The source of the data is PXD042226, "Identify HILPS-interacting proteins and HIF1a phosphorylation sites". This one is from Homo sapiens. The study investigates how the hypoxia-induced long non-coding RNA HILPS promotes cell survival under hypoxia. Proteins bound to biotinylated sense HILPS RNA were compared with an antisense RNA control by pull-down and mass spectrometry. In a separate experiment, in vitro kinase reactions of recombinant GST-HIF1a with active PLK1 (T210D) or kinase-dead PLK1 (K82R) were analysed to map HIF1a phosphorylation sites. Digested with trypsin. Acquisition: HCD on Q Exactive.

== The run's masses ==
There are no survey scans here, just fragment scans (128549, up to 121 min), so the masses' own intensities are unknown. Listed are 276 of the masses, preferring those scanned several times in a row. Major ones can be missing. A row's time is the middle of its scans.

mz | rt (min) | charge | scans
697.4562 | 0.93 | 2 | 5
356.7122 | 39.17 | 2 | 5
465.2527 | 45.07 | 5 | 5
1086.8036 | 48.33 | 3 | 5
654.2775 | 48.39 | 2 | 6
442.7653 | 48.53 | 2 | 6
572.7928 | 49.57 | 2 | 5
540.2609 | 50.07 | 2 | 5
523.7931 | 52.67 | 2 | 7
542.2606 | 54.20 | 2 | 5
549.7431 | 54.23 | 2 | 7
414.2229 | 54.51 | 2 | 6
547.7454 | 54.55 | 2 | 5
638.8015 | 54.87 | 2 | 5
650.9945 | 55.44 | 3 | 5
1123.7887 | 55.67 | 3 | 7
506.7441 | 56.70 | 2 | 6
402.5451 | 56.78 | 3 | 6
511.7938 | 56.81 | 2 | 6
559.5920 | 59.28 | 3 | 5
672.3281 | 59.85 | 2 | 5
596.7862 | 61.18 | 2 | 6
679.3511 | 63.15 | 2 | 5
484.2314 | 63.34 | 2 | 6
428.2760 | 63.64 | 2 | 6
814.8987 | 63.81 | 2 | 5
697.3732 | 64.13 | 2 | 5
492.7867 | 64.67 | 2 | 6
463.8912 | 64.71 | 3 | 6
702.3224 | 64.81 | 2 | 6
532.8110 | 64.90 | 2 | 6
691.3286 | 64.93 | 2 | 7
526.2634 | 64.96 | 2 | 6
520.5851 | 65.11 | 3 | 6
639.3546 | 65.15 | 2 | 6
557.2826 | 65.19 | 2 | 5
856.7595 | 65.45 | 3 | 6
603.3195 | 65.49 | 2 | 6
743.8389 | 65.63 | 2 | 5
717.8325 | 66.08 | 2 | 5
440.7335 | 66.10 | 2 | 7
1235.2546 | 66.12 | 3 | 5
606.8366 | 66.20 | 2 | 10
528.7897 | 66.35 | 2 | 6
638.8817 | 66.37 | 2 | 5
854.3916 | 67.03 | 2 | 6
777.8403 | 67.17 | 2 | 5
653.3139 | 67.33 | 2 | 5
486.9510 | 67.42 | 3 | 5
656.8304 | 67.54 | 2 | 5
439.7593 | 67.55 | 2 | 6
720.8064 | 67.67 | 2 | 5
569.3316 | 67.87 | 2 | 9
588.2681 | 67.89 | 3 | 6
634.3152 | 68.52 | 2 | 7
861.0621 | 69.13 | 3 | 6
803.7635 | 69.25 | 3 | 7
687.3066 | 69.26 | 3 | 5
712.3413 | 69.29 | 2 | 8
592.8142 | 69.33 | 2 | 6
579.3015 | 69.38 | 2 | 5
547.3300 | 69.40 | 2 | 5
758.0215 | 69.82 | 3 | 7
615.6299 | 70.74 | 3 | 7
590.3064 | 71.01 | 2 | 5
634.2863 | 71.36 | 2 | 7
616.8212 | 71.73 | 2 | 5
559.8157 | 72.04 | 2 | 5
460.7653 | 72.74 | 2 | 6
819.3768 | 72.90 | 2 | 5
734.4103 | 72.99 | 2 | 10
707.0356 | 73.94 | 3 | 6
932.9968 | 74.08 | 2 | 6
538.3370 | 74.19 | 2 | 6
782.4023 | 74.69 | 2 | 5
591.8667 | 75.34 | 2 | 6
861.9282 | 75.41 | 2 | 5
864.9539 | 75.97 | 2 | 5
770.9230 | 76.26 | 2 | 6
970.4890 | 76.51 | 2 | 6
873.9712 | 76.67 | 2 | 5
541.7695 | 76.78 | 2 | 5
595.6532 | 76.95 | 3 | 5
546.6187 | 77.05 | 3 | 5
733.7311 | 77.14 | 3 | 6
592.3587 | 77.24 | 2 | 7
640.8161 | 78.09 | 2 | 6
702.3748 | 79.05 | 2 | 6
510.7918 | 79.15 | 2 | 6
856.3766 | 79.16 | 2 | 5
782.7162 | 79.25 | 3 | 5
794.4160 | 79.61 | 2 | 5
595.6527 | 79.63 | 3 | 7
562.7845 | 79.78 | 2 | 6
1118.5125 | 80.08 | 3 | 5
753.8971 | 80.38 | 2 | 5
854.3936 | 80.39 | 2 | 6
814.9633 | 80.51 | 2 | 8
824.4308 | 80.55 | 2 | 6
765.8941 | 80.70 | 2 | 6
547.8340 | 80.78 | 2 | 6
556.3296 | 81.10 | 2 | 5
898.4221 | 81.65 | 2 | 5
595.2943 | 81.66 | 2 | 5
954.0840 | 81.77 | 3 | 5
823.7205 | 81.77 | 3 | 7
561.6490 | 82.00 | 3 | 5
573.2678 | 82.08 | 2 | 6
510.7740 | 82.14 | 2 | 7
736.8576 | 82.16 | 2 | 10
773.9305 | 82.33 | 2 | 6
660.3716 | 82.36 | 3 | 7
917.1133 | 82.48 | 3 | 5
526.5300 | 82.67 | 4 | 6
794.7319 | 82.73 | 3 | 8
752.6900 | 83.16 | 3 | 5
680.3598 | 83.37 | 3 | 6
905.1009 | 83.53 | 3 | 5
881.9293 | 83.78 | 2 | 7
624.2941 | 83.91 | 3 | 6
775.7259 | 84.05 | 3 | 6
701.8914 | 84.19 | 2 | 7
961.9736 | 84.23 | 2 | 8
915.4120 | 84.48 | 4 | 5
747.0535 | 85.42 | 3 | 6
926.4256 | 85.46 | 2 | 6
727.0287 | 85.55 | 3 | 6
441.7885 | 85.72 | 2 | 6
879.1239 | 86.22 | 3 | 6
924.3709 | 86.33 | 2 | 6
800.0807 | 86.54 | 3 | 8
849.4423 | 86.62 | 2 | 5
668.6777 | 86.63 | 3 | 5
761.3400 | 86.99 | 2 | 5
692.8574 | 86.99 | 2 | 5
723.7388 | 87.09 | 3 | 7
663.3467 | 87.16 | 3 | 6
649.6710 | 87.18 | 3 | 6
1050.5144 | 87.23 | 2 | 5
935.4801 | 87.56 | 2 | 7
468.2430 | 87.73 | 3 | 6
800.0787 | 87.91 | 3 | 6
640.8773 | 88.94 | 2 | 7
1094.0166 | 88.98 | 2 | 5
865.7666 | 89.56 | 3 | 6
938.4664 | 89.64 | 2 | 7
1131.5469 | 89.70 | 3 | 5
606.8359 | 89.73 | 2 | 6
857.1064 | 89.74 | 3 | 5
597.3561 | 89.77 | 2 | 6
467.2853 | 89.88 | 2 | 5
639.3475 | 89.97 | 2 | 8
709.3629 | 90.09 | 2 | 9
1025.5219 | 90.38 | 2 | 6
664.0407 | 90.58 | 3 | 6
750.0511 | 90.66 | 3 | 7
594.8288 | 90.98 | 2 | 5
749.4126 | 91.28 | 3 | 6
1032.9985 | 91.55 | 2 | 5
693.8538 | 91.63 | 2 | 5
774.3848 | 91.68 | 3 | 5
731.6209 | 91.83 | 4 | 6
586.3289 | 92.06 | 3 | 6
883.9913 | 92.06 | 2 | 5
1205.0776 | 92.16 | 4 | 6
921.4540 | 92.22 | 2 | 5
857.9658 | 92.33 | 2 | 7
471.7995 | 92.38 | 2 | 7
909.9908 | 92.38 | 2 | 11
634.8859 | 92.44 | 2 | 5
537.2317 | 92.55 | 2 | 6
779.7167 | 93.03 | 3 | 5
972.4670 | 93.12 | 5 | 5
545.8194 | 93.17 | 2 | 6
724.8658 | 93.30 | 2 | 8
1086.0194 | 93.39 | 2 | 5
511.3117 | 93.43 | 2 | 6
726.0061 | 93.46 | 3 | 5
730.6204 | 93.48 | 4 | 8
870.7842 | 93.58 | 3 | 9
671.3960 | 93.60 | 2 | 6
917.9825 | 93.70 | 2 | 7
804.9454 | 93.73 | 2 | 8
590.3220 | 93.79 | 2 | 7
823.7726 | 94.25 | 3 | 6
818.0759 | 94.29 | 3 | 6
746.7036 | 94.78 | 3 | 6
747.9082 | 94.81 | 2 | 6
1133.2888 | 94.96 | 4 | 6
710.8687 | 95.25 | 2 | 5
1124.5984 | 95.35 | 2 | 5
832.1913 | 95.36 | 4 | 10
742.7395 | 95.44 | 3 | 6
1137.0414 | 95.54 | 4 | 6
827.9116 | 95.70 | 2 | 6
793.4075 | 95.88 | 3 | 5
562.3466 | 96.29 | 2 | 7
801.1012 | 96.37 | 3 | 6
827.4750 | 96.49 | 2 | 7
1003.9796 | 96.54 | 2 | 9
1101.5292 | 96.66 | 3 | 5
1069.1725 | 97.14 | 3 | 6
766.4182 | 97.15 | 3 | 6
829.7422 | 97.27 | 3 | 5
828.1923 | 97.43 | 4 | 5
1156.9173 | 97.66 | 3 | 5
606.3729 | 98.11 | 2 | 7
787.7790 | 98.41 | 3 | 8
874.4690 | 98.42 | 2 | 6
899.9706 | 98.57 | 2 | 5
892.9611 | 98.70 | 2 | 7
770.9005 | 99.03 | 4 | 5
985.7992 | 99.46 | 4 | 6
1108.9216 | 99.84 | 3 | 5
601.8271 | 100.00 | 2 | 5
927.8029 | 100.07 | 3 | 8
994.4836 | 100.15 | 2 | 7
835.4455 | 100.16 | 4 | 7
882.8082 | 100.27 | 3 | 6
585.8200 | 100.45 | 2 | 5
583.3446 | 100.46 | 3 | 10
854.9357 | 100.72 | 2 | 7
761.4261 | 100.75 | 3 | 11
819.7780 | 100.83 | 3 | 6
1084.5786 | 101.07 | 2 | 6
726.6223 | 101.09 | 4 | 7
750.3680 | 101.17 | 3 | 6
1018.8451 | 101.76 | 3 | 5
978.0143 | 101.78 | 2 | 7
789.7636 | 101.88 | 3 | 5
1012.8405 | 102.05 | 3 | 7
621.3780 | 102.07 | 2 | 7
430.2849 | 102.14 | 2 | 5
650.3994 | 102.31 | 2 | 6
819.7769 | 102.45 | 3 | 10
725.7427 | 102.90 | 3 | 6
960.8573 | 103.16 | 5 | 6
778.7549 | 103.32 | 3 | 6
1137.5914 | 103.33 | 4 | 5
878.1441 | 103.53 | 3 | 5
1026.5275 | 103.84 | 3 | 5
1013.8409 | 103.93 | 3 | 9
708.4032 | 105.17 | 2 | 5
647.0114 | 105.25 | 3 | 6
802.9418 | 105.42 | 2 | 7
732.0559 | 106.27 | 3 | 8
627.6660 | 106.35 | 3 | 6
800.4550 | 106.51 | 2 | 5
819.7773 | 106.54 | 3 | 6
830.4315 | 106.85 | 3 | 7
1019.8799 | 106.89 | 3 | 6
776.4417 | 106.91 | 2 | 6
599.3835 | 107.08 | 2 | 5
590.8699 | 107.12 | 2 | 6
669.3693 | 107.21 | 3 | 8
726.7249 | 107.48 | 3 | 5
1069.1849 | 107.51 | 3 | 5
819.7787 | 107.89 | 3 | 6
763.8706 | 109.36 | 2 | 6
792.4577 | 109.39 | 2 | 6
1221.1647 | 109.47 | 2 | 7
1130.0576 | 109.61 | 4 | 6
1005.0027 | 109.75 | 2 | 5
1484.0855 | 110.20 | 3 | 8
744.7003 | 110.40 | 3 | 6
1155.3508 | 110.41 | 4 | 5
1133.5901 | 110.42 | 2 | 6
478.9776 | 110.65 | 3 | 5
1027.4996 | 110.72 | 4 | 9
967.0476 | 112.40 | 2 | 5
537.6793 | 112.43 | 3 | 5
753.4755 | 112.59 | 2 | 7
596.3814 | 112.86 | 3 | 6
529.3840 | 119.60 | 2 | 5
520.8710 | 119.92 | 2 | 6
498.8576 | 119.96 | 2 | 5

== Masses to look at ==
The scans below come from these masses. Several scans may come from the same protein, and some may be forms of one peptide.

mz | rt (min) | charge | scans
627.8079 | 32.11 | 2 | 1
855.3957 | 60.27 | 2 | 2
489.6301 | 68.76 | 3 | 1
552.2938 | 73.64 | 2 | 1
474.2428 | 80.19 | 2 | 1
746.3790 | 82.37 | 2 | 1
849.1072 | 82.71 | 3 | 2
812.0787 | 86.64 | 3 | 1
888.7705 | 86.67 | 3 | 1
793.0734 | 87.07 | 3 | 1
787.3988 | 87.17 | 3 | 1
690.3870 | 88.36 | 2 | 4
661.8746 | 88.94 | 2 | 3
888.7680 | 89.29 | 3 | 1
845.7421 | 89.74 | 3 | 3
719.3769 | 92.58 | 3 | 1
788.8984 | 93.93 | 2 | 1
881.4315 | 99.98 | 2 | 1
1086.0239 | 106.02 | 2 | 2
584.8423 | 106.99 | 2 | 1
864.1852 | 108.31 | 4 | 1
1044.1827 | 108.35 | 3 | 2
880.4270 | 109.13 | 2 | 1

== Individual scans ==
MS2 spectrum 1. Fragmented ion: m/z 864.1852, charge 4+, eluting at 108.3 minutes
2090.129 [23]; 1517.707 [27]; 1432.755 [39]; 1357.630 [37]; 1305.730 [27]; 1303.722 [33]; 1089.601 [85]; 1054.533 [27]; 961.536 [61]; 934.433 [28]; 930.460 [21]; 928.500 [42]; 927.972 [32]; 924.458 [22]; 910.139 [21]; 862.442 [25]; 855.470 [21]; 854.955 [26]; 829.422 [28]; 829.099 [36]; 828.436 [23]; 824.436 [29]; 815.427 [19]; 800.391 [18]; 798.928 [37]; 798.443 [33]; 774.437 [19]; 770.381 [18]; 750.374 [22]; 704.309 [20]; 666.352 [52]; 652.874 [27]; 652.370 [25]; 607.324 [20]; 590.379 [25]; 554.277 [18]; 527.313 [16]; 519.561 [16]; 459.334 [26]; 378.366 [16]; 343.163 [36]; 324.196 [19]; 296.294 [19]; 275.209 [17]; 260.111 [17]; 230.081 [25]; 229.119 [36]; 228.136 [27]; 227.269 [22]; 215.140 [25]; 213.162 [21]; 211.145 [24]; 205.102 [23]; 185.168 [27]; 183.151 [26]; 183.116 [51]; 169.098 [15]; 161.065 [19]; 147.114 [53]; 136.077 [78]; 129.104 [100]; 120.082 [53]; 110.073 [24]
Annotation: 147.114 [y1] | 275.209 [y2] | 459.334 [y4] | 590.379 [y5] | 961.536 [y8] | 1089.601 [y9] | 1303.722 [y11] | 652.370 [y11++] | 1432.755 [y12] | 862.442 [y14++] | 927.972 [y15++] | 324.196 [b3] | 666.352 [b6] | 1357.630 [b12] | 800.391 [b14++] | 129.104 [y1-H2O] | 750.374 [b7-NH3] | 183.116 [a2] | 343.163 [int LDN] | 136.077 [immonium Y] | 652.874 [y11++ 13C]
Best candidate: (pyro)-QVLDNLTMEKSDLEMQYETLQEELMALKK
Posterior probability: 90%
Next best: none found
Protein: Keratin, type I cytoskeletal 9 (KRT9, P35527) (or a close relative), a common contaminant

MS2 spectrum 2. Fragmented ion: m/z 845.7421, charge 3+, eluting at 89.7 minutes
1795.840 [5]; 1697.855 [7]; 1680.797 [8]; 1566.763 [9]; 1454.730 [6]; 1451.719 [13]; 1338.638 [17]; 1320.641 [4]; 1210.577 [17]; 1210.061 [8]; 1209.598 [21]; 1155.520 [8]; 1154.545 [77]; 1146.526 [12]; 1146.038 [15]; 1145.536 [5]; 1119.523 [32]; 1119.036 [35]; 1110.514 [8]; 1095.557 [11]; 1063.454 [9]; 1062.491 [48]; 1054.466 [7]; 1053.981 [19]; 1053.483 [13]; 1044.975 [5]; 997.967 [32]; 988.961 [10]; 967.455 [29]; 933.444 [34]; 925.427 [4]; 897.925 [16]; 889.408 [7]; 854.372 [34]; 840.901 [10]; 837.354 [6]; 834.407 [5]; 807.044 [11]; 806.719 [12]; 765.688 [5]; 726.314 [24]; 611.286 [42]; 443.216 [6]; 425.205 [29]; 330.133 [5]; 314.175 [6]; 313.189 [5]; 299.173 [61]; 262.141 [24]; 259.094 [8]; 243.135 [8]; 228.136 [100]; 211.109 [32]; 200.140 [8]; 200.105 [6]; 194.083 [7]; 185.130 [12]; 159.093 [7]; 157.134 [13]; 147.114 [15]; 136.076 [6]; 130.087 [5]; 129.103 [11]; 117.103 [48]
Annotation: 147.114 [y1] | 262.141 [y2] | 425.205 [y3] | 611.286 [y4] | 726.314 [y5] | 854.372 [y6] | 967.455 [y7] | 1095.557 [y8] | 1209.598 [y9] | 1338.638 [y10] | 1451.719 [y11] | 1566.763 [y12] | 1680.797 [y13] | 840.901 [y13++] | 897.925 [y14++] | 933.444 [y15++] | 997.967 [y16++] | 1062.491 [y17++] | 1119.036 [y18++] | 1154.545 [y19++] | 228.136 [b2] | 299.173 [b3] | 129.103 [y1-H2O] | 130.087 [y1-NH3] | 837.354 [y6-NH3] | 1320.641 [y10-H2O] | 889.408 [y14-NH3++] | 988.961 [y16-H2O++] | 1053.483 [y17-H2O++] | 1053.981 [y17-NH3++] | 1110.514 [y18-NH3++] | 1145.536 [y19-H2O++] | 1146.038 [y19-NH3++] | 1210.061 [y20-NH3++] | 211.109 [b2-NH3] | 200.140 [a2] | 157.134 [int AL-CO] | 185.130 [int AL] | 200.105 [int QA] | 243.135 [int LE] | 259.094 [int EE] | 313.189 [int QAL] | 314.175 [int ALE] | 330.133 [int EEA] | 443.216 [int ALEE] | 136.076 [immonium Y] | 159.093 [immonium W]
Best candidate: VQALEEANNDLENKIQDWYDK
Posterior probability: 99%
Next best: none found
Protein: Keratin, type I cytoskeletal 9 (KRT9, P35527) (or a close relative), a common contaminant

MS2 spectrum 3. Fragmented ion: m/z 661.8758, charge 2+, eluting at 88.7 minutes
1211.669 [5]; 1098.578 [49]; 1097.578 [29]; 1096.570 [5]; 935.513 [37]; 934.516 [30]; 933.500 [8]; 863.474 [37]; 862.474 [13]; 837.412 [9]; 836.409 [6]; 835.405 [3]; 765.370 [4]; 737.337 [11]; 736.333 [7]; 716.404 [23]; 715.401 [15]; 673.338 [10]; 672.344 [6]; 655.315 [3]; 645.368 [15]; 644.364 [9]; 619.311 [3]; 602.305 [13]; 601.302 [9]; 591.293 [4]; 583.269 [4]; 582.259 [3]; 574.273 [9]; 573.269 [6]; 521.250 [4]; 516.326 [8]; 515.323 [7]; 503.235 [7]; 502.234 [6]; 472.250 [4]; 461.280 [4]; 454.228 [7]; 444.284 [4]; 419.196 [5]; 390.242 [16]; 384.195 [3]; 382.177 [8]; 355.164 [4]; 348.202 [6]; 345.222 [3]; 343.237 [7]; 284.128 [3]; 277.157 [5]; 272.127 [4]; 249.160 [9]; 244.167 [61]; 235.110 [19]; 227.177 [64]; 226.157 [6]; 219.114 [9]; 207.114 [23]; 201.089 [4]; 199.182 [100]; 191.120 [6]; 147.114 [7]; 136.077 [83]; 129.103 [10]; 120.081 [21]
Annotation: 147.114 [y1] | 244.167 [y2] | 343.237 [y3] | 444.284 [y4] | 515.323 [y5] | 644.364 [y6] | 715.401 [y7] | 862.474 [y8] | 933.500 [y9] | 1096.570 [y10] | 227.177 [b2] | 390.242 [b3] | 461.280 [b4] | 129.103 [y1-H2O] | 226.157 [y2-H2O] | 199.182 [a2] | 191.120 [int AF-CO] | 201.089 [int AE] | 207.114 [int YA-CO] | 219.114 [int AF] | 235.110 [int YA] | 249.160 [int LY-CO] | 272.127 [int AEA] | 277.157 [int LY] | 382.177 [int YAF] | 419.196 [int AFAE] | 120.081 [immonium F] | 136.077 [immonium Y]
Best candidate: LLYAFAEATVPK
Posterior probability: 99%
Next best: none found
Protein: Propionyl-CoA carboxylase beta chain, mitochondrial (PCCB, P05166)

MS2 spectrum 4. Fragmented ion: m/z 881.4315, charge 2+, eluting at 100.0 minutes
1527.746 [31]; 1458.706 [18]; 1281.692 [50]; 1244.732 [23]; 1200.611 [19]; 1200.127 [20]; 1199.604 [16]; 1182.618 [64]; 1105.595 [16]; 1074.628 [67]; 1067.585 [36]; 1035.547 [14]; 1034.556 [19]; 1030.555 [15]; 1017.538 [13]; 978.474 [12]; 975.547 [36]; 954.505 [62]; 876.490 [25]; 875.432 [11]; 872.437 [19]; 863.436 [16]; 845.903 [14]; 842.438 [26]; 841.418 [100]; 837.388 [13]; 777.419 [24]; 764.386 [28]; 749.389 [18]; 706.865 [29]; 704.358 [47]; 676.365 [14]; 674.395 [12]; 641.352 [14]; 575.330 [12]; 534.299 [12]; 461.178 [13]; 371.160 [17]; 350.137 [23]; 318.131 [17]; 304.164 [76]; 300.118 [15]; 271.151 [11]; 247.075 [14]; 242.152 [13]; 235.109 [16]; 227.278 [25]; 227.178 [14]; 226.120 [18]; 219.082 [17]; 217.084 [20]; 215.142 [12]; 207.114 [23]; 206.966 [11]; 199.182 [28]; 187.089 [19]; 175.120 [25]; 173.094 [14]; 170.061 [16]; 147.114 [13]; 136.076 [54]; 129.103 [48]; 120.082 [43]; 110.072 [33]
Annotation: 175.120 [y1] | 304.164 [y2] | 704.358 [y6] | 841.418 [y7] | 954.505 [y8] | 1067.585 [y9] | 534.299 [y9++] | 1182.618 [y10] | 1281.692 [y11] | 641.352 [y11++] | 706.865 [y12++] | 1527.746 [y13] | 764.386 [y13++] | 845.903 [y14++] | 235.109 [b2] | 350.137 [b3] | 1458.706 [b13] | 837.388 [y14-NH3++] | 207.114 [a2] | 872.437 [p-H2O++] | 199.182 [int II-CO] | 219.082 [int N(deam)M-CO] | 227.178 [int II] | 247.075 [int N(deam)M] | 110.072 [immonium H] | 136.076 [immonium Y]
Best candidate: AYN(deam)MVDIIHSVVDER
Posterior probability: 99%
Next best: none found
Protein: Propionyl-CoA carboxylase beta chain, mitochondrial (PCCB, P05166)

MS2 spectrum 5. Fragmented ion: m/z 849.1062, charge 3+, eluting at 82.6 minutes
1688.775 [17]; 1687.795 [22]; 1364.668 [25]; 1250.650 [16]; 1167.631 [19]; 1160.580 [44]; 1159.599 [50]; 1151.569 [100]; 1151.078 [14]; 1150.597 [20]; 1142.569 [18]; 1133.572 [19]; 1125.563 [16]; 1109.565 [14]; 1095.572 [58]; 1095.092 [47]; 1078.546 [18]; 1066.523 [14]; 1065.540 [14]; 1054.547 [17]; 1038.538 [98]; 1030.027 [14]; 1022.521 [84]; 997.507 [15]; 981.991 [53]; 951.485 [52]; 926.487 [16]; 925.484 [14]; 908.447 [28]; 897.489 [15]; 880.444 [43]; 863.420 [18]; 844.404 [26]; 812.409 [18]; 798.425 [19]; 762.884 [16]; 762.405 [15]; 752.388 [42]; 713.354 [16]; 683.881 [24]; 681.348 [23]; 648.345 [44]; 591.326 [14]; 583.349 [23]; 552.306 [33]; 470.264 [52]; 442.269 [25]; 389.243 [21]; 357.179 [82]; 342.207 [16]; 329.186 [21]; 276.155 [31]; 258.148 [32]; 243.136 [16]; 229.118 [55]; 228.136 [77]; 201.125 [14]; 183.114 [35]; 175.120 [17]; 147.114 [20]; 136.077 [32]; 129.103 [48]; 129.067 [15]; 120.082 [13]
Annotation: 147.114 [y1] | 276.155 [y2] | 389.243 [y3] | 552.306 [y4] | 681.348 [y5] | 752.388 [y6] | 880.444 [y7] | 951.485 [y8] | 1022.521 [y9] | 1151.569 [y10] | 1250.650 [y11] | 1364.668 [y12] | 1687.795 [y15] | 844.404 [y15++] | 908.447 [y16++] | 981.991 [y17++] | 1038.538 [y18++] | 1095.092 [y19++] | 1159.599 [y20++] | 129.067 [b2] | 228.136 [b3] | 357.179 [b4] | 470.264 [b5] | 583.349 [b6] | 591.326 [b11++] | 648.345 [b12++] | 762.405 [b14++] | 997.507 [b19++] | 129.103 [y1-H2O] | 258.148 [y2-H2O] | 863.420 [y7-NH3] | 1133.572 [y10-H2O] | 1030.027 [y18-NH3++] | 1150.597 [y20-H2O++] | 1151.078 [y20-NH3++] | 329.186 [a4] | 442.269 [a5] | 201.125 [int VE-CO] | 229.118 [int VE] | 243.136 [int EI] | 342.207 [int VEI] | 120.082 [immonium F] | 136.077 [immonium Y]
Best candidate: GAVEIIFKGHENVEAAQAEYIEK
Posterior probability: 99%
Next best: none found
Protein: Propionyl-CoA carboxylase beta chain, mitochondrial (PCCB, P05166)

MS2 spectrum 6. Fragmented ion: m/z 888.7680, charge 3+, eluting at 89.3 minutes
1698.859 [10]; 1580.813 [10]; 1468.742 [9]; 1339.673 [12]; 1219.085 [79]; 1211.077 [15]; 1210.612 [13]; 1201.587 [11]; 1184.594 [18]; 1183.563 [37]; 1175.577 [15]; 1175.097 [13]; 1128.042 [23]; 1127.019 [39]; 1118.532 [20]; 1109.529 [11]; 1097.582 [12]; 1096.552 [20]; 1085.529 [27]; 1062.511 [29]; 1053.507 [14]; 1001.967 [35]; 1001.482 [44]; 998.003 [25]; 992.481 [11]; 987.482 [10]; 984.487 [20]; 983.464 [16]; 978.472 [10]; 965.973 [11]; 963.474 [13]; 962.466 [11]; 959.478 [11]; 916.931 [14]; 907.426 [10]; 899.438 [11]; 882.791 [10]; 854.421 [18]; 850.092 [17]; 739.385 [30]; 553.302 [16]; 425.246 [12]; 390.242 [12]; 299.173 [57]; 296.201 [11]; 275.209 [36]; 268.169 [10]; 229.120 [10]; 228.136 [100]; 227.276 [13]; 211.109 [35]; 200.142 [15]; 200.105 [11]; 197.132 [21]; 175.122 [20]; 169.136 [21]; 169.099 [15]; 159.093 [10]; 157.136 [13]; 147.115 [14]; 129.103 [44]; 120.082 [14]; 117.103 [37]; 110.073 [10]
Against scan 2, the neutral mass is about 129.08 Da heavier. Recurring here: scan 2's b2, b3 and y1. Moved by the same mass, divided by the ion's charge: scan 2's y6 to 983.464 (y7 here), y7 to 1096.552 (y8 here), y11 to 1580.813 (y12 here), y14++ to 962.466 (y15++ here), y15++ to 998.003 (y16++ here).
Annotation: 147.115 [y1] | 275.209 [y2] | 390.242 [y3] | 553.302 [y4] | 739.385 [y5] | 854.421 [y6] | 983.464 [y7] | 1096.552 [y8] | 1580.813 [y12] | 962.466 [y15++] | 998.003 [y16++] | 1062.511 [y17++] | 1127.019 [y18++] | 1183.563 [y19++] | 1219.085 [y20++] | 228.136 [b2] | 299.173 [b3] | 963.474 [b17++] | 129.103 [y1-H2O] | 1053.507 [y17-H2O++] | 1118.532 [y18-NH3++] | 211.109 [b2-NH3] | 200.142 [a2] | 200.105 [int QA] | 229.120 [int DL] | 159.093 [immonium W]
Best candidate: VQALEEANNDLENKIQ(deam)DWYDKK
Posterior probability: 98%
Next best: none found
Protein: Keratin, type I cytoskeletal 9 (KRT9, P35527) (or a close relative), a common contaminant

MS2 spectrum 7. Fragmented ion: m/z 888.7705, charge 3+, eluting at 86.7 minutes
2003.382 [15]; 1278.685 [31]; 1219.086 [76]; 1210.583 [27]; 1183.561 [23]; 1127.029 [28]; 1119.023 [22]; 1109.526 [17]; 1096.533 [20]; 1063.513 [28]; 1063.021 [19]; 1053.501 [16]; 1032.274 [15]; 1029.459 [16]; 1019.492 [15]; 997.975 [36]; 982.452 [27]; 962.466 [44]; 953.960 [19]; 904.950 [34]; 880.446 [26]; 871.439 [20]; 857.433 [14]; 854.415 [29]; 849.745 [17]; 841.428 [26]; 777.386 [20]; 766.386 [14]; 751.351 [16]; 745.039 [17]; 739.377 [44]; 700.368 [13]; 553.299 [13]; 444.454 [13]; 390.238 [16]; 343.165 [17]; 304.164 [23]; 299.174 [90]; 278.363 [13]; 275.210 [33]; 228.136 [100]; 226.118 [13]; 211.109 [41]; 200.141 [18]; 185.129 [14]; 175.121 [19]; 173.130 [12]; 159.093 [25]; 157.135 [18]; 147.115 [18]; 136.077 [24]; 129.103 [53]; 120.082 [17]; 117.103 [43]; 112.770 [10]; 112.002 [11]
The same precursor as scan 6, but 3 min earlier. The peaks in common include that scan's y4, y5, y6, y8, y15++, y18++, y19++ and y20++.
Annotation: 147.115 [y1] | 275.210 [y2] | 390.238 [y3] | 553.299 [y4] | 739.377 [y5] | 854.415 [y6] | 1096.533 [y8] | 962.466 [y15++] | 997.975 [y16++] | 1127.029 [y18++] | 1183.561 [y19++] | 1219.086 [y20++] | 228.136 [b2] | 299.174 [b3] | 841.428 [b15++] | 129.103 [y1-H2O] | 953.960 [y15-NH3++] | 1053.501 [y17-H2O++] | 1210.583 [y20-NH3++] | 211.109 [b2-NH3] | 200.141 [a2] | 157.135 [int AL-CO] | 185.129 [int AL] | 343.165 [int NDL] | 136.077 [immonium Y] | 159.093 [immonium W]
Best candidate: VQALEEANNDLENKIQ(deam)DWYDKK
Posterior probability: 75%
Next best: VQALEEAN(deam)NDLENKIQDWYDKK (20%)
Same sequence; the site is what is uncertain.
Protein: Keratin, type I cytoskeletal 9 (KRT9, P35527) (or a close relative), a common contaminant

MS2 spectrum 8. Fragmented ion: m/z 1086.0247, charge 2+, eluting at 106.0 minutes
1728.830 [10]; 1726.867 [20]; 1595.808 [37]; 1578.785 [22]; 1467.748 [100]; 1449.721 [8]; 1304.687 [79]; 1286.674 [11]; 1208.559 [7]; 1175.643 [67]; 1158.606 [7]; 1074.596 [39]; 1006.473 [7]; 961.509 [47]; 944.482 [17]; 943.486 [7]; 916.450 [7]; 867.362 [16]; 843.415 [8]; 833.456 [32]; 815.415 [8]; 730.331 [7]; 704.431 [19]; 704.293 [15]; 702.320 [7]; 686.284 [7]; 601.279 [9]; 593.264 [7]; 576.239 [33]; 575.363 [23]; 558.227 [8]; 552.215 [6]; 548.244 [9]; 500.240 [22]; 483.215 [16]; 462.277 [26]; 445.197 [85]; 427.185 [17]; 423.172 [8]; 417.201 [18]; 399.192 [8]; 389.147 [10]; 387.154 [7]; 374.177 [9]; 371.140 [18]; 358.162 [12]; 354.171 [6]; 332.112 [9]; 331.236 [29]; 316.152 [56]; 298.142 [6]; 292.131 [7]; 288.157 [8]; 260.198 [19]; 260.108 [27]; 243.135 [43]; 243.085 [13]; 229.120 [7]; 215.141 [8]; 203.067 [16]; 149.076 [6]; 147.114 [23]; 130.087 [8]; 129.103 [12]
Annotation: 147.114 [y1] | 260.198 [y2] | 331.236 [y3] | 462.277 [y4] | 575.363 [y5] | 833.456 [y7] | 961.509 [y8] | 1074.596 [y9] | 1175.643 [y10] | 1304.687 [y11] | 1467.748 [y12] | 1595.808 [y13] | 1726.867 [y14] | 203.067 [b2] | 316.152 [b3] | 445.197 [b4] | 576.239 [b5] | 704.293 [b6] | 867.362 [b7] | 129.103 [y1-H2O] | 130.087 [y1-NH3] | 944.482 [y8-NH3] | 1158.606 [y10-NH3] | 1286.674 [y11-H2O] | 1578.785 [y13-NH3] | 298.142 [b3-H2O] | 427.185 [b4-H2O] | 558.227 [b5-H2O] | 686.284 [b6-H2O] | 288.157 [a3] | 417.201 [a4] | 548.244 [a5] | 215.141 [int TL] | 229.120 [int DL] | 243.135 [int LE] | 260.108 [int MQ] | 292.131 [int QY] | 358.162 [int DLE] | 374.177 [int LEM] | 387.154 [int QEE] | 423.172 [int MQY] | 500.240 [int LQEE] | 552.215 [int EMQY]
Best candidate: SDLEMQYETLQEELMALK
Posterior probability: 99%
Next best: none found
Protein: Keratin, type I cytoskeletal 9 (KRT9, P35527) (or a close relative), a common contaminant

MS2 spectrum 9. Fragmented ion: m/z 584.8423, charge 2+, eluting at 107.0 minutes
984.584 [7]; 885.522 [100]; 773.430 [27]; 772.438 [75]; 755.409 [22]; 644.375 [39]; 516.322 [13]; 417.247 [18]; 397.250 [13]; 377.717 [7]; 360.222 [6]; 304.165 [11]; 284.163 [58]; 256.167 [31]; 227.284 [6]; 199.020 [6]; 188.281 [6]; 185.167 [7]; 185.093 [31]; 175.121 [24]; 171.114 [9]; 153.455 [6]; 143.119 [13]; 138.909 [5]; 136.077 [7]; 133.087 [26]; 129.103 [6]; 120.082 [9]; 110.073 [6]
Annotation: 175.121 [y1] | 304.165 [y2] | 417.247 [y3] | 516.322 [y4] | 644.375 [y5] | 772.438 [y6] | 885.522 [y7] | 984.584 [y8] | 185.093 [b2] | 284.163 [b3] | 397.250 [b4] | 755.409 [y6-NH3] | 377.717 [y6-H2O++] | 256.167 [a3] | 143.119 [int AV-CO] | 171.114 [int AV]
Best candidate: (ac)-AAVLQQVLER
Posterior probability: 99%
Next best: none found
Protein: Nucleoprotein TPR (TPR, P12270)

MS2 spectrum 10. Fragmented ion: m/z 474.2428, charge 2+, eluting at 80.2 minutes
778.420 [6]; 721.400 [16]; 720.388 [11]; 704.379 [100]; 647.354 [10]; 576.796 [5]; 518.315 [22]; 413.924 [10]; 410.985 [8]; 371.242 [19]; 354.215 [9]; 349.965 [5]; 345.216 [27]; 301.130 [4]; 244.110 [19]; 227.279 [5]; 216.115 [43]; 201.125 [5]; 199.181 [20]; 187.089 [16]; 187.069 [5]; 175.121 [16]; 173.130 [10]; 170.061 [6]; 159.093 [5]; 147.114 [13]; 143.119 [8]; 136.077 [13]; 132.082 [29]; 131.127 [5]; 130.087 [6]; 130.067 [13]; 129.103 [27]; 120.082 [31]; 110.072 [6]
Annotation: 175.121 [y1] | 371.242 [y3] | 518.315 [y4] | 647.354 [y5] | 704.379 [y6] | 244.110 [b2] | 301.130 [b3] | 354.215 [y3-NH3] | 216.115 [a2] | 120.082 [immonium F] | 159.093 [immonium W]
Best candidate: GWGEFPVR
Posterior probability: 99%
Next best: none found
Protein: YEATS domain-containing protein 2 (YEATS2, Q9ULM3)

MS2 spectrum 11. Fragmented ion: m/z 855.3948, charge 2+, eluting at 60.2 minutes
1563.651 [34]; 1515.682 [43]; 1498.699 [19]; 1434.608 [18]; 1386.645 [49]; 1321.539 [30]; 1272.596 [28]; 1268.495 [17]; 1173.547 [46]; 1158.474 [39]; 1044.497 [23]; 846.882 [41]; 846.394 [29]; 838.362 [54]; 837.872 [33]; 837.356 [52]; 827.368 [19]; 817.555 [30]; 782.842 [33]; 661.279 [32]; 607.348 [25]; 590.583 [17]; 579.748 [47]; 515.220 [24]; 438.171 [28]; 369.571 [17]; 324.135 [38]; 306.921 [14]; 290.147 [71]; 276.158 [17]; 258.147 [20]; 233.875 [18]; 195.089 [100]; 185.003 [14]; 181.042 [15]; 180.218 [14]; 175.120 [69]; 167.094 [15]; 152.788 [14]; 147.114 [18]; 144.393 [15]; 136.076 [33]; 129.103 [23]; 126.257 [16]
Compared with scan 5, this peptide measures about 835.52 Da lighter. The peaks in common include scan 5's y1 and y2. Shifted by that mass, divided by the ion's charge: that scan's b19++ to 579.748 (b11++ here).
Annotation: 147.114 [y1] | 276.158 [y2] | 1044.497 [y9] | 1173.547 [y10] | 1272.596 [y11] | 1386.645 [y12] | 1515.682 [y13] | 195.089 [b2] | 324.135 [b3] | 438.171 [b4] | 1158.474 [b11] | 579.748 [b11++] | 1321.539 [b12] | 661.279 [b12++] | 1434.608 [b13] | 1563.651 [b14] | 129.103 [y1-H2O] | 258.147 [y2-H2O] | 167.094 [a2] | 846.394 [p-H2O++] | 846.882 [p-NH3++] | 136.076 [immonium Y]
Best candidate: GHENVEAAQAEYIEK with a sodium ion in place of a proton (+21.982 Da); the site is not settled
Posterior probability: 90%
Next best: none found
Protein: Propionyl-CoA carboxylase beta chain, mitochondrial (PCCB, P05166)

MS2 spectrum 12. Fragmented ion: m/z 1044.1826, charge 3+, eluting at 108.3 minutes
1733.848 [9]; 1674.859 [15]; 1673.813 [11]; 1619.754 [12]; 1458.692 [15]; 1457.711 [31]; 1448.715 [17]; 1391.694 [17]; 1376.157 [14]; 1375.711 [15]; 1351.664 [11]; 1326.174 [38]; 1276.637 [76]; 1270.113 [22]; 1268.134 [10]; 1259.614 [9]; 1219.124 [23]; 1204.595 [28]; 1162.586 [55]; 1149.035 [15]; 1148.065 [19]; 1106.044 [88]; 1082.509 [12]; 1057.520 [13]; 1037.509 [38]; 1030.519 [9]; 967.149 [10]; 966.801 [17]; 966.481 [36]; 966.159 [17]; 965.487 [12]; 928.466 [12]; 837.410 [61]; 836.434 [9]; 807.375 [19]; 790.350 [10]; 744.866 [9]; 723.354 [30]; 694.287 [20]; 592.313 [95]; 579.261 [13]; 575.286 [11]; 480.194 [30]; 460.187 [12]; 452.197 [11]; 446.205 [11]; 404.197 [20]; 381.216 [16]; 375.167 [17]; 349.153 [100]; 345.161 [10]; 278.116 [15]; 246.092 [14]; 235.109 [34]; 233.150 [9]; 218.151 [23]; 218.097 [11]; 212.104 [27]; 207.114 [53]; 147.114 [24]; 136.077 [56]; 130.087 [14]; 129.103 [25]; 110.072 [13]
Annotation: 147.114 [y1] | 218.151 [y2] | 381.216 [y3] | 592.313 [y5] | 723.354 [y6] | 836.434 [y7] | 965.487 [y8] | 1259.614 [y10] | 1673.813 [y13] | 837.410 [y13++] | 1037.509 [y17++] | 1106.044 [y18++] | 1162.586 [y19++] | 1219.124 [y20++] | 1276.637 [y21++] | 1326.174 [y22++] | 1391.694 [y23++] | 1448.715 [y24++] | 235.109 [b2] | 349.153 [b3] | 480.194 [b4] | 579.261 [b5] | 694.287 [b6] | 807.375 [b7] | 1057.520 [b9] | 1457.711 [b13] | 1204.595 [b20++] | 1270.113 [b21++] | 129.103 [y1-H2O] | 130.087 [y1-NH3] | 575.286 [y5-NH3] | 1268.134 [y21-NH3++] | 790.350 [b7-NH3] | 207.114 [a2] | 452.197 [a4] | 212.104 [int PN] | 218.097 [int NM-CO] | 246.092 [int NM] | 278.116 [int YN] | 345.161 [int NMV] | 375.167 [int PNY] | 446.205 [int PNYA] | 460.187 [int NMVD] | 110.072 [immonium H] | 136.077 [immonium Y]
Best candidate: AYNMVDIIHSVVDEREFFEIMPNYAK
Posterior probability: 99%
Next best: none found
Protein: Propionyl-CoA carboxylase beta chain, mitochondrial (PCCB, P05166)

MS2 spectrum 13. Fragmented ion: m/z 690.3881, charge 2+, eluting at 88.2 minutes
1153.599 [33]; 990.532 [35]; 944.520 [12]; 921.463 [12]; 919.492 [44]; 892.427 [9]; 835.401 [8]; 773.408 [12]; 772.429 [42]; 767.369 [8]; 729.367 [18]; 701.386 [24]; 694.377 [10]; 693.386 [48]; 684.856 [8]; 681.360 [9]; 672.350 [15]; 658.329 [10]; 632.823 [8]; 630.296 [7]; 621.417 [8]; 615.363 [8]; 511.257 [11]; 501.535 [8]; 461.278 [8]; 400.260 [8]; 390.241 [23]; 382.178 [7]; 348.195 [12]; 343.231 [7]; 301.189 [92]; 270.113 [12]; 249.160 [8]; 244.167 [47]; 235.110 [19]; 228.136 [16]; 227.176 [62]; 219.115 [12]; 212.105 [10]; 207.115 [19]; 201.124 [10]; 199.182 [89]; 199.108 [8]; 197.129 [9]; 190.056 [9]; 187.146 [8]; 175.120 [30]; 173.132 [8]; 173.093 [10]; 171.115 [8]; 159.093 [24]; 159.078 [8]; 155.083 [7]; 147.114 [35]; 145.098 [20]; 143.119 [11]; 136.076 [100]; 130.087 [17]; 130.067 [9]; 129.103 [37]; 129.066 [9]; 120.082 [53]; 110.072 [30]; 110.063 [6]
Against scan 3, this peptide measures about 57.02 Da heavier. Shared peaks include that scan's b2, b3, b4, y1, y2 and y3. Moved by the same mass: that scan's y6 to 701.386, y7 to 772.429, y8 to 919.492, y9 to 990.532, y10 to 1153.599.
Annotation: 147.114 [y1] | 244.167 [y2] | 343.231 [y3] | 701.386 [y6] | 772.429 [y7] | 919.492 [y8] | 990.532 [y9] | 1153.599 [y10] | 227.176 [b2] | 390.241 [b3] | 461.278 [b4] | 129.103 [y1-H2O] | 130.087 [y1-NH3] | 199.182 [a2] | 145.098 [int AT-CO] | 155.083 [int AT-H2O] | 173.093 [int AT] | 197.129 [int VP] | 201.124 [int TV] | 207.115 [int YA-CO] | 219.115 [int AF] | 235.110 [int YA] | 348.195 [int LYA] | 382.178 [int YAF] | 120.082 [immonium F] | 136.076 [immonium Y]
Best candidate: LLYAFAE(cam)ATVPK
Posterior probability: 65%
Next best: none found
Protein: Propionyl-CoA carboxylase beta chain, mitochondrial (PCCB, P05166), if the peptide is right

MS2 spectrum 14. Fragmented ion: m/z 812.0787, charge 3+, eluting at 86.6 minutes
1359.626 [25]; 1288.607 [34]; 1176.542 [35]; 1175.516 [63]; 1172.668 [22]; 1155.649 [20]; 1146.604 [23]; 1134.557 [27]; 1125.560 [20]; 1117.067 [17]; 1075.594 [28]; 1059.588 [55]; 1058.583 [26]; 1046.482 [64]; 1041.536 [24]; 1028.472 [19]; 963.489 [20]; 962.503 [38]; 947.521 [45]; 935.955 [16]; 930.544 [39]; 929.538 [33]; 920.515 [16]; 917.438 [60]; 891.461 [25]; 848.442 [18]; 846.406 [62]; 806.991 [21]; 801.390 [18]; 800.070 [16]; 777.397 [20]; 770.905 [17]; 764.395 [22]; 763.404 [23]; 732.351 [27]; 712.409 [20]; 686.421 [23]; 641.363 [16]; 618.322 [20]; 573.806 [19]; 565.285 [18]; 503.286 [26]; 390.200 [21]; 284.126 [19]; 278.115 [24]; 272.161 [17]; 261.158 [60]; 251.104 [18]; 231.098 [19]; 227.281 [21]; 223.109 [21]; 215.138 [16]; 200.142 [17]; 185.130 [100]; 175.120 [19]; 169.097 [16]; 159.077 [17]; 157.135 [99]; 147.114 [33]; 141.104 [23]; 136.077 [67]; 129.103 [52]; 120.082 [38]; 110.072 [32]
Annotation: 147.114 [y1] | 261.158 [y2] | 390.200 [y3] | 503.286 [y4] | 732.351 [y6] | 846.406 [y7] | 917.438 [y8] | 1046.482 [y9] | 1175.516 [y10] | 1288.607 [y11] | 1359.626 [y12] | 1125.560 [y19++] | 185.130 [b2] | 272.161 [b3] | 848.442 [b7] | 947.521 [b8] | 1075.594 [b9] | 1146.604 [b10] | 573.806 [b10++] | 129.103 [y1-H2O] | 1028.472 [y9-H2O] | 157.135 [a2] | 159.077 [int AS] | 223.109 [int SY-CO] | 251.104 [int SY] | 136.077 [immonium Y]
Best candidate: LASYLDK(cam)VQALEEANNDLENK
Posterior probability: 40%
Next best: LASYLD(cam)KVQALEEANNDLENK (30%)
Same sequence; the site is what is uncertain.
Protein: Keratin, type I cytoskeletal 9 (KRT9, P35527) (or a close relative), a common contaminant, if the peptide is right

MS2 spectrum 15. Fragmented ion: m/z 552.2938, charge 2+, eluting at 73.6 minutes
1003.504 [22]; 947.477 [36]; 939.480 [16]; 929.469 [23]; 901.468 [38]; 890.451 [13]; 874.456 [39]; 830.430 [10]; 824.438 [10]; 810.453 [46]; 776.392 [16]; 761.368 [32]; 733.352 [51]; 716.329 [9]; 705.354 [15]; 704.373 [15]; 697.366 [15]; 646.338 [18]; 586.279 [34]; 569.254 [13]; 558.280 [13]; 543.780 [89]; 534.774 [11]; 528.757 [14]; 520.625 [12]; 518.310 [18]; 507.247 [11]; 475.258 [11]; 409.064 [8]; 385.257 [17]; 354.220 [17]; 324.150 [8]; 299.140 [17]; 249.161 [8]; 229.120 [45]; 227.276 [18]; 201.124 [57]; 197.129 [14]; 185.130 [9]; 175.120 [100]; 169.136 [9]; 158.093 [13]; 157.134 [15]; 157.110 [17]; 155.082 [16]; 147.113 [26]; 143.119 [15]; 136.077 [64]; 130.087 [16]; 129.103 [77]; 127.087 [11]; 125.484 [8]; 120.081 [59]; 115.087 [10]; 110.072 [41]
Compared with scan 10, the neutral mass is about 156.10 Da heavier. Recurring here: scan 10's y1, y4 and y6.
Annotation: 175.120 [y1] | 518.310 [y4] | 704.373 [y6] | 890.451 [y7] | 947.477 [y8] | 229.120 [b4++] | 586.279 [b5] | 733.352 [b6] | 929.469 [b8] | 157.110 [y1-H2O] | 158.093 [y1-NH3] | 354.220 [y3-NH3] | 569.254 [b5-NH3] | 558.280 [a5] | 705.354 [a6] | 901.468 [a8] | 543.780 [p-NH3++] | 120.081 [immonium F]
Best candidate: RGWGEFPVR
Posterior probability: 99%
Next best: none found
Protein: YEATS domain-containing protein 2 (YEATS2, Q9ULM3)

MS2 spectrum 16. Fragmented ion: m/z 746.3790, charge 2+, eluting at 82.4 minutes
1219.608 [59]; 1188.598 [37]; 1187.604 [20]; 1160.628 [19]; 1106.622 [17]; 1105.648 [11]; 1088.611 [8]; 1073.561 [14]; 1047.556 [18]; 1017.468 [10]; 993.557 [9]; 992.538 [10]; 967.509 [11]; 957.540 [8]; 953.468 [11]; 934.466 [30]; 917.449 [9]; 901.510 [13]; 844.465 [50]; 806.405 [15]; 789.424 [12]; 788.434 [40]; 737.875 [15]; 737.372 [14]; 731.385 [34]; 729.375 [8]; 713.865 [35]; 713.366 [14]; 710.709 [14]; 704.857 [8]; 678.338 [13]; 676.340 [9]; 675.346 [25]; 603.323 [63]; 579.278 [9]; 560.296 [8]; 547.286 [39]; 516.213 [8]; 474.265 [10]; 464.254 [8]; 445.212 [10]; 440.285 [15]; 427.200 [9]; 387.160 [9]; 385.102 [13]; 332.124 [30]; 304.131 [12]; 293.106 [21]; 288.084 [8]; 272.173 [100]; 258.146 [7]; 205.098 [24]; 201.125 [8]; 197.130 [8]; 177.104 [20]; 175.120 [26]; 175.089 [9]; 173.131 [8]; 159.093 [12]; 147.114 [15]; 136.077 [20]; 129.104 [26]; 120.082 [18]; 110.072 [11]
Annotation: 175.120 [y1] | 547.286 [y5] | 675.346 [y6] | 788.434 [y7] | 901.510 [y8] | 1073.561 [y9] | 1188.598 [y10] | 205.098 [b2] | 177.104 [a2] | 737.372 [p-H2O++] | 737.875 [p-NH3++] | 120.082 [immonium F]
Best candidate: GFVDD(cam)IIQPSSTR
Posterior probability: 70%
Next best: none found
Protein: Propionyl-CoA carboxylase beta chain, mitochondrial (PCCB, P05166), if the peptide is right

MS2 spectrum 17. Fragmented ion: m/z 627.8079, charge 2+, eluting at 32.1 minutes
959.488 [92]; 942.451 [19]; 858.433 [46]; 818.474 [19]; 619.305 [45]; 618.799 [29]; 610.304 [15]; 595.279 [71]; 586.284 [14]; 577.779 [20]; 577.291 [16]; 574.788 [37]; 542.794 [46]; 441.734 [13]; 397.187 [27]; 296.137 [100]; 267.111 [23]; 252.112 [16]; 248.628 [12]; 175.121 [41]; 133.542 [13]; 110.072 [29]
Annotation: 175.121 [y1] | 858.433 [y8] | 959.488 [y9] | 577.291 [y10++] | 296.137 [b2] | 397.187 [b3] | 942.451 [y9-NH3] | 618.799 [p-H2O++] | 619.305 [p-NH3++] | 110.072 [immonium H]
Best candidate: TH(cam)TTMSGVAHR
Posterior probability: 35%
Next best: none found
Protein: Propionyl-CoA carboxylase beta chain, mitochondrial (PCCB, P05166), if the peptide is right

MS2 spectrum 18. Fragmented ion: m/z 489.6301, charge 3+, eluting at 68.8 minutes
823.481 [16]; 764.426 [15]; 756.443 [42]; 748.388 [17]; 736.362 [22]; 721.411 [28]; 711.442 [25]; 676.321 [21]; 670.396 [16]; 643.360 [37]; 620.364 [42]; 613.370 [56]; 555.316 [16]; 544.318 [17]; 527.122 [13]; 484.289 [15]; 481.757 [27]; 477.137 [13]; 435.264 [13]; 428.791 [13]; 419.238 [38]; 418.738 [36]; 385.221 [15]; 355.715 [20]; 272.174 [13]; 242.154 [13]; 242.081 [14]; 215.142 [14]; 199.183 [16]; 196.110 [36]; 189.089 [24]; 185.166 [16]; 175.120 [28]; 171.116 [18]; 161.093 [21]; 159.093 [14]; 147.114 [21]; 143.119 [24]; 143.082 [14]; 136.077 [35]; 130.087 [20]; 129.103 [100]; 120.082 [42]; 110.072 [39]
Annotation: 175.120 [y1] | 272.174 [y2] | 643.360 [y5] | 756.443 [y6] | 435.264 [y7++] | 620.364 [y10++] | 711.442 [b6] | 555.316 [y9-NH3++]
Best candidate: KVLQEILEKNPR
Posterior probability: 99%
Next best: none found
Protein: YEATS domain-containing protein 2 (YEATS2, Q9ULM3)

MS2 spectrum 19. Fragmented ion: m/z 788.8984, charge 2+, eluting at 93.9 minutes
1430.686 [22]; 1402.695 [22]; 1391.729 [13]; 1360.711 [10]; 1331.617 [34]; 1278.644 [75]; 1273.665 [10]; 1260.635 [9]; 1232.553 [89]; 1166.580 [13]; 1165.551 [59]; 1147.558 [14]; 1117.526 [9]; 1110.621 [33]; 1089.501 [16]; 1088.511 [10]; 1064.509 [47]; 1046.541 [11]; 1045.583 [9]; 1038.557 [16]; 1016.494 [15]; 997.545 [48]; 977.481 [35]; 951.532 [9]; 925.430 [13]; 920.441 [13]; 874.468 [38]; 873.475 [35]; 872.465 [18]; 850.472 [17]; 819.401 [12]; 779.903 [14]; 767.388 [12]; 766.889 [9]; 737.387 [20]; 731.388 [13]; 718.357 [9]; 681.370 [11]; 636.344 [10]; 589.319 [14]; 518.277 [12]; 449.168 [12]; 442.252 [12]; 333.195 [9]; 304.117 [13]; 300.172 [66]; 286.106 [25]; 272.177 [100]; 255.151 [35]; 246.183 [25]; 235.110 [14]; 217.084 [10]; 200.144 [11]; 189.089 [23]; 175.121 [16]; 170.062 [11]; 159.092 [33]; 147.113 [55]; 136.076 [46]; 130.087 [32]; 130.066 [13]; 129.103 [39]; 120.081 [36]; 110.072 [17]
Annotation: 147.113 [y1] | 246.183 [y2] | 636.344 [y6] | 737.387 [y7] | 850.472 [y8] | 997.545 [y9] | 1110.621 [y10] | 1360.711 [y12] | 731.388 [y13++] | 217.084 [b2] | 304.117 [b3] | 1232.553 [b11] | 1331.617 [b12] | 1430.686 [b13] | 129.103 [y1-H2O] | 130.087 [y1-NH3] | 286.106 [b3-H2O] | 449.168 [b4-H2O] | 189.089 [a2] | 1402.695 [a13] | 779.903 [p-H2O++] | 120.081 [immonium F] | 136.076 [immonium Y]
Best candidate: DTSYLFITGPDVVK with a sodium ion in place of a proton (+21.982 Da); the site is not settled
Posterior probability: 90%
Next best: none found
Protein: Propionyl-CoA carboxylase beta chain, mitochondrial (PCCB, P05166)

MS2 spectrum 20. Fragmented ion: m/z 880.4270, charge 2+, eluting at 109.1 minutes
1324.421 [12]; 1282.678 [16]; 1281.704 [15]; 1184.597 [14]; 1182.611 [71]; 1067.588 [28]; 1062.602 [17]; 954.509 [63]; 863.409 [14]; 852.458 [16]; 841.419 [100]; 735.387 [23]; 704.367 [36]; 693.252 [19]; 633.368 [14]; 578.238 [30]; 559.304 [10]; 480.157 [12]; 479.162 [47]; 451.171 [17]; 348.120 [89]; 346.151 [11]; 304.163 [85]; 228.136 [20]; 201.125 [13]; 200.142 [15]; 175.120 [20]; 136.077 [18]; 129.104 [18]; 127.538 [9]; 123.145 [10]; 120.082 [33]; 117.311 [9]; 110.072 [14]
Compared with scan 4, the neutral mass is about 2.01 Da lighter. The peaks in common include that scan's y1, y2, y6, y7, y8, y9, y10 and y11.
Annotation: 175.120 [y1] | 304.163 [y2] | 704.367 [y6] | 841.419 [y7] | 954.509 [y8] | 1067.588 [y9] | 1182.611 [y10] | 1281.704 [y11] | 479.162 [b4] | 578.238 [b5] | 693.252 [b6] | 110.072 [immonium H] | 136.077 [immonium Y]
Best candidate: AYN(-nh3)M(ox)VDIIHSVVDER
Posterior probability: 70%
Next best: none found
Protein: Propionyl-CoA carboxylase beta chain, mitochondrial (PCCB, P05166), if the peptide is right

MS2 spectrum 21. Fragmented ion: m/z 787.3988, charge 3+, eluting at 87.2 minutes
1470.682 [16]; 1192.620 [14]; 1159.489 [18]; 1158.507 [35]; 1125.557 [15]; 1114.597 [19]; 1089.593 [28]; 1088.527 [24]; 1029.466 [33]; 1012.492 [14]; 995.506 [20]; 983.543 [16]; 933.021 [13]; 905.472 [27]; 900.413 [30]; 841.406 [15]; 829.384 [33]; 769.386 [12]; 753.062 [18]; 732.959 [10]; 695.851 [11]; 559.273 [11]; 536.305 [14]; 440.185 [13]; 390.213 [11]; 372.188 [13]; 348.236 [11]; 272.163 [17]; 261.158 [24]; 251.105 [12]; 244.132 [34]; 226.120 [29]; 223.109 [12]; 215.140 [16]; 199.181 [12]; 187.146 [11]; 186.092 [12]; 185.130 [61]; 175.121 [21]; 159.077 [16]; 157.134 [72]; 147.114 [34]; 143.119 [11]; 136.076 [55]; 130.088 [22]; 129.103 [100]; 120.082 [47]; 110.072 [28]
Annotation: 147.114 [y1] | 261.158 [y2] | 829.384 [y7] | 900.413 [y8] | 1029.466 [y9] | 1158.507 [y10] | 1470.682 [y13] | 1088.527 [y19++] | 185.130 [b2] | 272.163 [b3] | 1089.593 [b10] | 129.103 [y1-H2O] | 130.088 [y1-NH3] | 244.132 [y2-NH3] | 372.188 [y3-H2O] | 536.305 [b10-H2O++] | 157.134 [a2] | 159.077 [int AS] | 223.109 [int SY-CO] | 251.105 [int SY] | 440.185 [int N(-nh3)NDL] | 136.076 [immonium Y]
Best candidate: LASYLDKVQALEEAN(-nh3)NDLENK
Posterior probability: 35%
Next best: LASYLDKVQALEEANN(-nh3)DLENK (35%)
Same sequence; the site is what is uncertain.
Protein: Keratin, type I cytoskeletal 9 (KRT9, P35527) (or a close relative), a common contaminant, if the peptide is right

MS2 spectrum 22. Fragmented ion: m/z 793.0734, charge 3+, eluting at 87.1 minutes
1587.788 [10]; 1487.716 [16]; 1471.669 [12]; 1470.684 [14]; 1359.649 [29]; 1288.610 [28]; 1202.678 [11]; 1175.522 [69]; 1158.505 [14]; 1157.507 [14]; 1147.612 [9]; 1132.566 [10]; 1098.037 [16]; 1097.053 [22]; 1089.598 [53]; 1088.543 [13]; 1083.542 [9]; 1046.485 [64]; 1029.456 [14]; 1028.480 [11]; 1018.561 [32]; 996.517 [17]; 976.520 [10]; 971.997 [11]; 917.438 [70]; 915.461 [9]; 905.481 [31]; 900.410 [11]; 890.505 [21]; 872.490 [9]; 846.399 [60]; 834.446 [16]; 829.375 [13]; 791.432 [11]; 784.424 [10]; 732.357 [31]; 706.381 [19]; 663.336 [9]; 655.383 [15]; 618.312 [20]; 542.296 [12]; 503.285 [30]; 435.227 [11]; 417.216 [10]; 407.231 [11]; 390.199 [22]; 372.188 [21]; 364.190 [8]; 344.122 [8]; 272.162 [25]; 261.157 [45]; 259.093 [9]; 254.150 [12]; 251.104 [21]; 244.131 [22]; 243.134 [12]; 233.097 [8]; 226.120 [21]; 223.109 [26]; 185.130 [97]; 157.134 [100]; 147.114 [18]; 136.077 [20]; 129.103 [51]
Annotation: 147.114 [y1] | 261.157 [y2] | 390.199 [y3] | 503.285 [y4] | 618.312 [y5] | 732.357 [y6] | 846.399 [y7] | 917.438 [y8] | 1046.485 [y9] | 1175.522 [y10] | 1288.610 [y11] | 1359.649 [y12] | 1487.716 [y13] | 915.461 [y16++] | 971.997 [y17++] | 1097.053 [y19++] | 1132.566 [y20++] | 185.130 [b2] | 272.162 [b3] | 435.227 [b4] | 663.336 [b6] | 791.432 [b7] | 890.505 [b8] | 1018.561 [b9] | 1089.598 [b10] | 1202.678 [b11] | 129.103 [y1-H2O] | 244.131 [y2-NH3] | 372.188 [y3-H2O] | 829.375 [y7-NH3] | 900.410 [y8-NH3] | 1028.480 [y9-H2O] | 1029.456 [y9-NH3] | 1157.507 [y10-H2O] | 1158.505 [y10-NH3] | 1470.684 [y13-NH3] | 1088.543 [y19-NH3++] | 254.150 [b3-H2O] | 417.216 [b4-H2O] | 872.490 [b8-H2O] | 157.134 [a2] | 407.231 [a4] | 223.109 [int SY-CO] | 243.134 [int LE] | 251.104 [int SY] | 259.093 [int EE] | 344.122 [int NND] | 364.190 [int SYL] | 136.077 [immonium Y]
Best candidate: LASYLDKVQALEEANNDLENK
Posterior probability: 99%
Next best: none found
Protein: Keratin, type I cytoskeletal 9 (KRT9, P35527) (or a close relative), a common contaminant

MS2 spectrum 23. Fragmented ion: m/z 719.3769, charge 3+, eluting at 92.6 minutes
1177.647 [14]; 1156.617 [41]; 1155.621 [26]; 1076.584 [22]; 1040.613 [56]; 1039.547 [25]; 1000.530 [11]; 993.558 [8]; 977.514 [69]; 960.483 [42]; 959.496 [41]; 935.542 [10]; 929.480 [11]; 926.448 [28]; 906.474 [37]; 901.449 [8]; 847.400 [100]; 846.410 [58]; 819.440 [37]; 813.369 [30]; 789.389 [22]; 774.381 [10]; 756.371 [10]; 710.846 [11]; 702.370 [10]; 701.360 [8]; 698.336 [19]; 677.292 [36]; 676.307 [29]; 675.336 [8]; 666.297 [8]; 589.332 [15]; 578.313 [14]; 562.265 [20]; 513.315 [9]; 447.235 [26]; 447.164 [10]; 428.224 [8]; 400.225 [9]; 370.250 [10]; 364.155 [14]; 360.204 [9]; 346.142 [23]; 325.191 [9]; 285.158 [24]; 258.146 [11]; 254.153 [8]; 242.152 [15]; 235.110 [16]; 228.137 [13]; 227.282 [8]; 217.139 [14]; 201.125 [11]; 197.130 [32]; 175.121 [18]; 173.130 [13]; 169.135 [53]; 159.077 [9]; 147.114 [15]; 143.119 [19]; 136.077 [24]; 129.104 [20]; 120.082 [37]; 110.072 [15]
Annotation: 175.121 [y1] | 360.204 [y4] | 447.235 [y5] | 562.265 [y6] | 676.307 [y7] | 789.389 [y8] | 846.410 [y9] | 959.496 [y10] | 1155.621 [y12] | 578.313 [y12++] | 774.381 [b7] | 756.371 [b7-H2O] | 217.139 [a2] | 228.137 [int VGA] | 258.146 [int TVG] | 285.158 [int GLN] | 325.191 [int VGAP]
Best candidate: IMDQ(deam)AITVGAPVIGLNDSGGAR
Posterior probability: 50%
Next best: IMDQAITVGAPVIGLNDSGGAR with an M+1 precursor (35%)
A deamidated peptide is hard to tell from a heavier isotope of the unmodified one.
Protein: Propionyl-CoA carboxylase beta chain, mitochondrial (PCCB, P05166)

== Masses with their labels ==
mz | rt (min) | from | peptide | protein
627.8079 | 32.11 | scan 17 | TH(cam)TTMSGVAHR (only a guess) | PCCB, if the peptide is right
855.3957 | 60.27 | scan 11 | GHENVEAAQAEYIEK with a sodium ion in place of a proton (+21.982 Da); the site is not settled | PCCB
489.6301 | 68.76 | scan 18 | KVLQEILEKNPR | YEATS2
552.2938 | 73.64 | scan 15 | RGWGEFPVR | YEATS2
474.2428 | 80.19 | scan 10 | GWGEFPVR | YEATS2
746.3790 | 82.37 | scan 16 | GFVDD(cam)IIQPSSTR (uncertain) | PCCB, if the peptide is right
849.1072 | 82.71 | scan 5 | GAVEIIFKGHENVEAAQAEYIEK | PCCB
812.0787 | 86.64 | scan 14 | LASYLDK(cam)VQALEEANNDLENK (only a guess) | KRT9 (or a close relative), a contaminant, if the peptide is right
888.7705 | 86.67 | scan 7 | VQALEEANNDLENKIQ(deam)DWYDKK (site uncertain) | KRT9 (or a close relative), a contaminant
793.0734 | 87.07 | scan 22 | LASYLDKVQALEEANNDLENK | KRT9 (or a close relative), a contaminant
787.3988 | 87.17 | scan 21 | LASYLDKVQALEEAN(-nh3)NDLENK (only a guess) | KRT9 (or a close relative), a contaminant, if the peptide is right
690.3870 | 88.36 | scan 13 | LLYAFAE(cam)ATVPK (uncertain) | PCCB, if the peptide is right
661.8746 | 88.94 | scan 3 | LLYAFAEATVPK | PCCB
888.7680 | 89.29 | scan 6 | VQALEEANNDLENKIQ(deam)DWYDKK | KRT9 (or a close relative), a contaminant
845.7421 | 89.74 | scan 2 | VQALEEANNDLENKIQDWYDK | KRT9 (or a close relative), a contaminant
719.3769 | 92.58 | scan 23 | IMDQ(deam)AITVGAPVIGLNDSGGAR (uncertain) | PCCB
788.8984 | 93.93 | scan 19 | DTSYLFITGPDVVK plus a sodium ion in place of a proton (+21.982 Da), site not determined | PCCB
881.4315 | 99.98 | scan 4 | AYN(deam)MVDIIHSVVDER | PCCB
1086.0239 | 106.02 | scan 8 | SDLEMQYETLQEELMALK | KRT9 (or a close relative), a contaminant
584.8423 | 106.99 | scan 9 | (ac)-AAVLQQVLER | TPR
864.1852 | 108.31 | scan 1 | (pyro)-QVLDNLTMEKSDLEMQYETLQEELMALKK | KRT9 (or a close relative), a contaminant
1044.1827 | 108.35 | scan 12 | AYNMVDIIHSVVDEREFFEIMPNYAK | PCCB
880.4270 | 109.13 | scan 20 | AYN(-nh3)M(ox)VDIIHSVVDER (uncertain) | PCCB, if the peptide is right

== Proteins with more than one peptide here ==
- Scans 1, 2, 6, 7, 8 and 22: 5 peptides of Keratin, type I cytoskeletal 9 (KRT9, P35527), a common contaminant. These scans cover residues 164-192 and 262-290 of its 623 residues. Scans 14 and 21 may belong here too.
- Scans 3, 4, 5, 11, 12, 19 and 23: 7 peptides of Propionyl-CoA carboxylase beta chain, mitochondrial (PCCB, P05166). These scans cover residues 144-165, 219-232, 313-338, 415-426 and 467-489 of its 539 residues. Scans 13, 16, 17 and 20 may belong here too.
- Scans 10, 15 and 18: 3 peptides of YEATS domain-containing protein 2 (YEATS2, Q9ULM3). These scans cover residues 280-288 and 1203-1214 of its 1422 residues.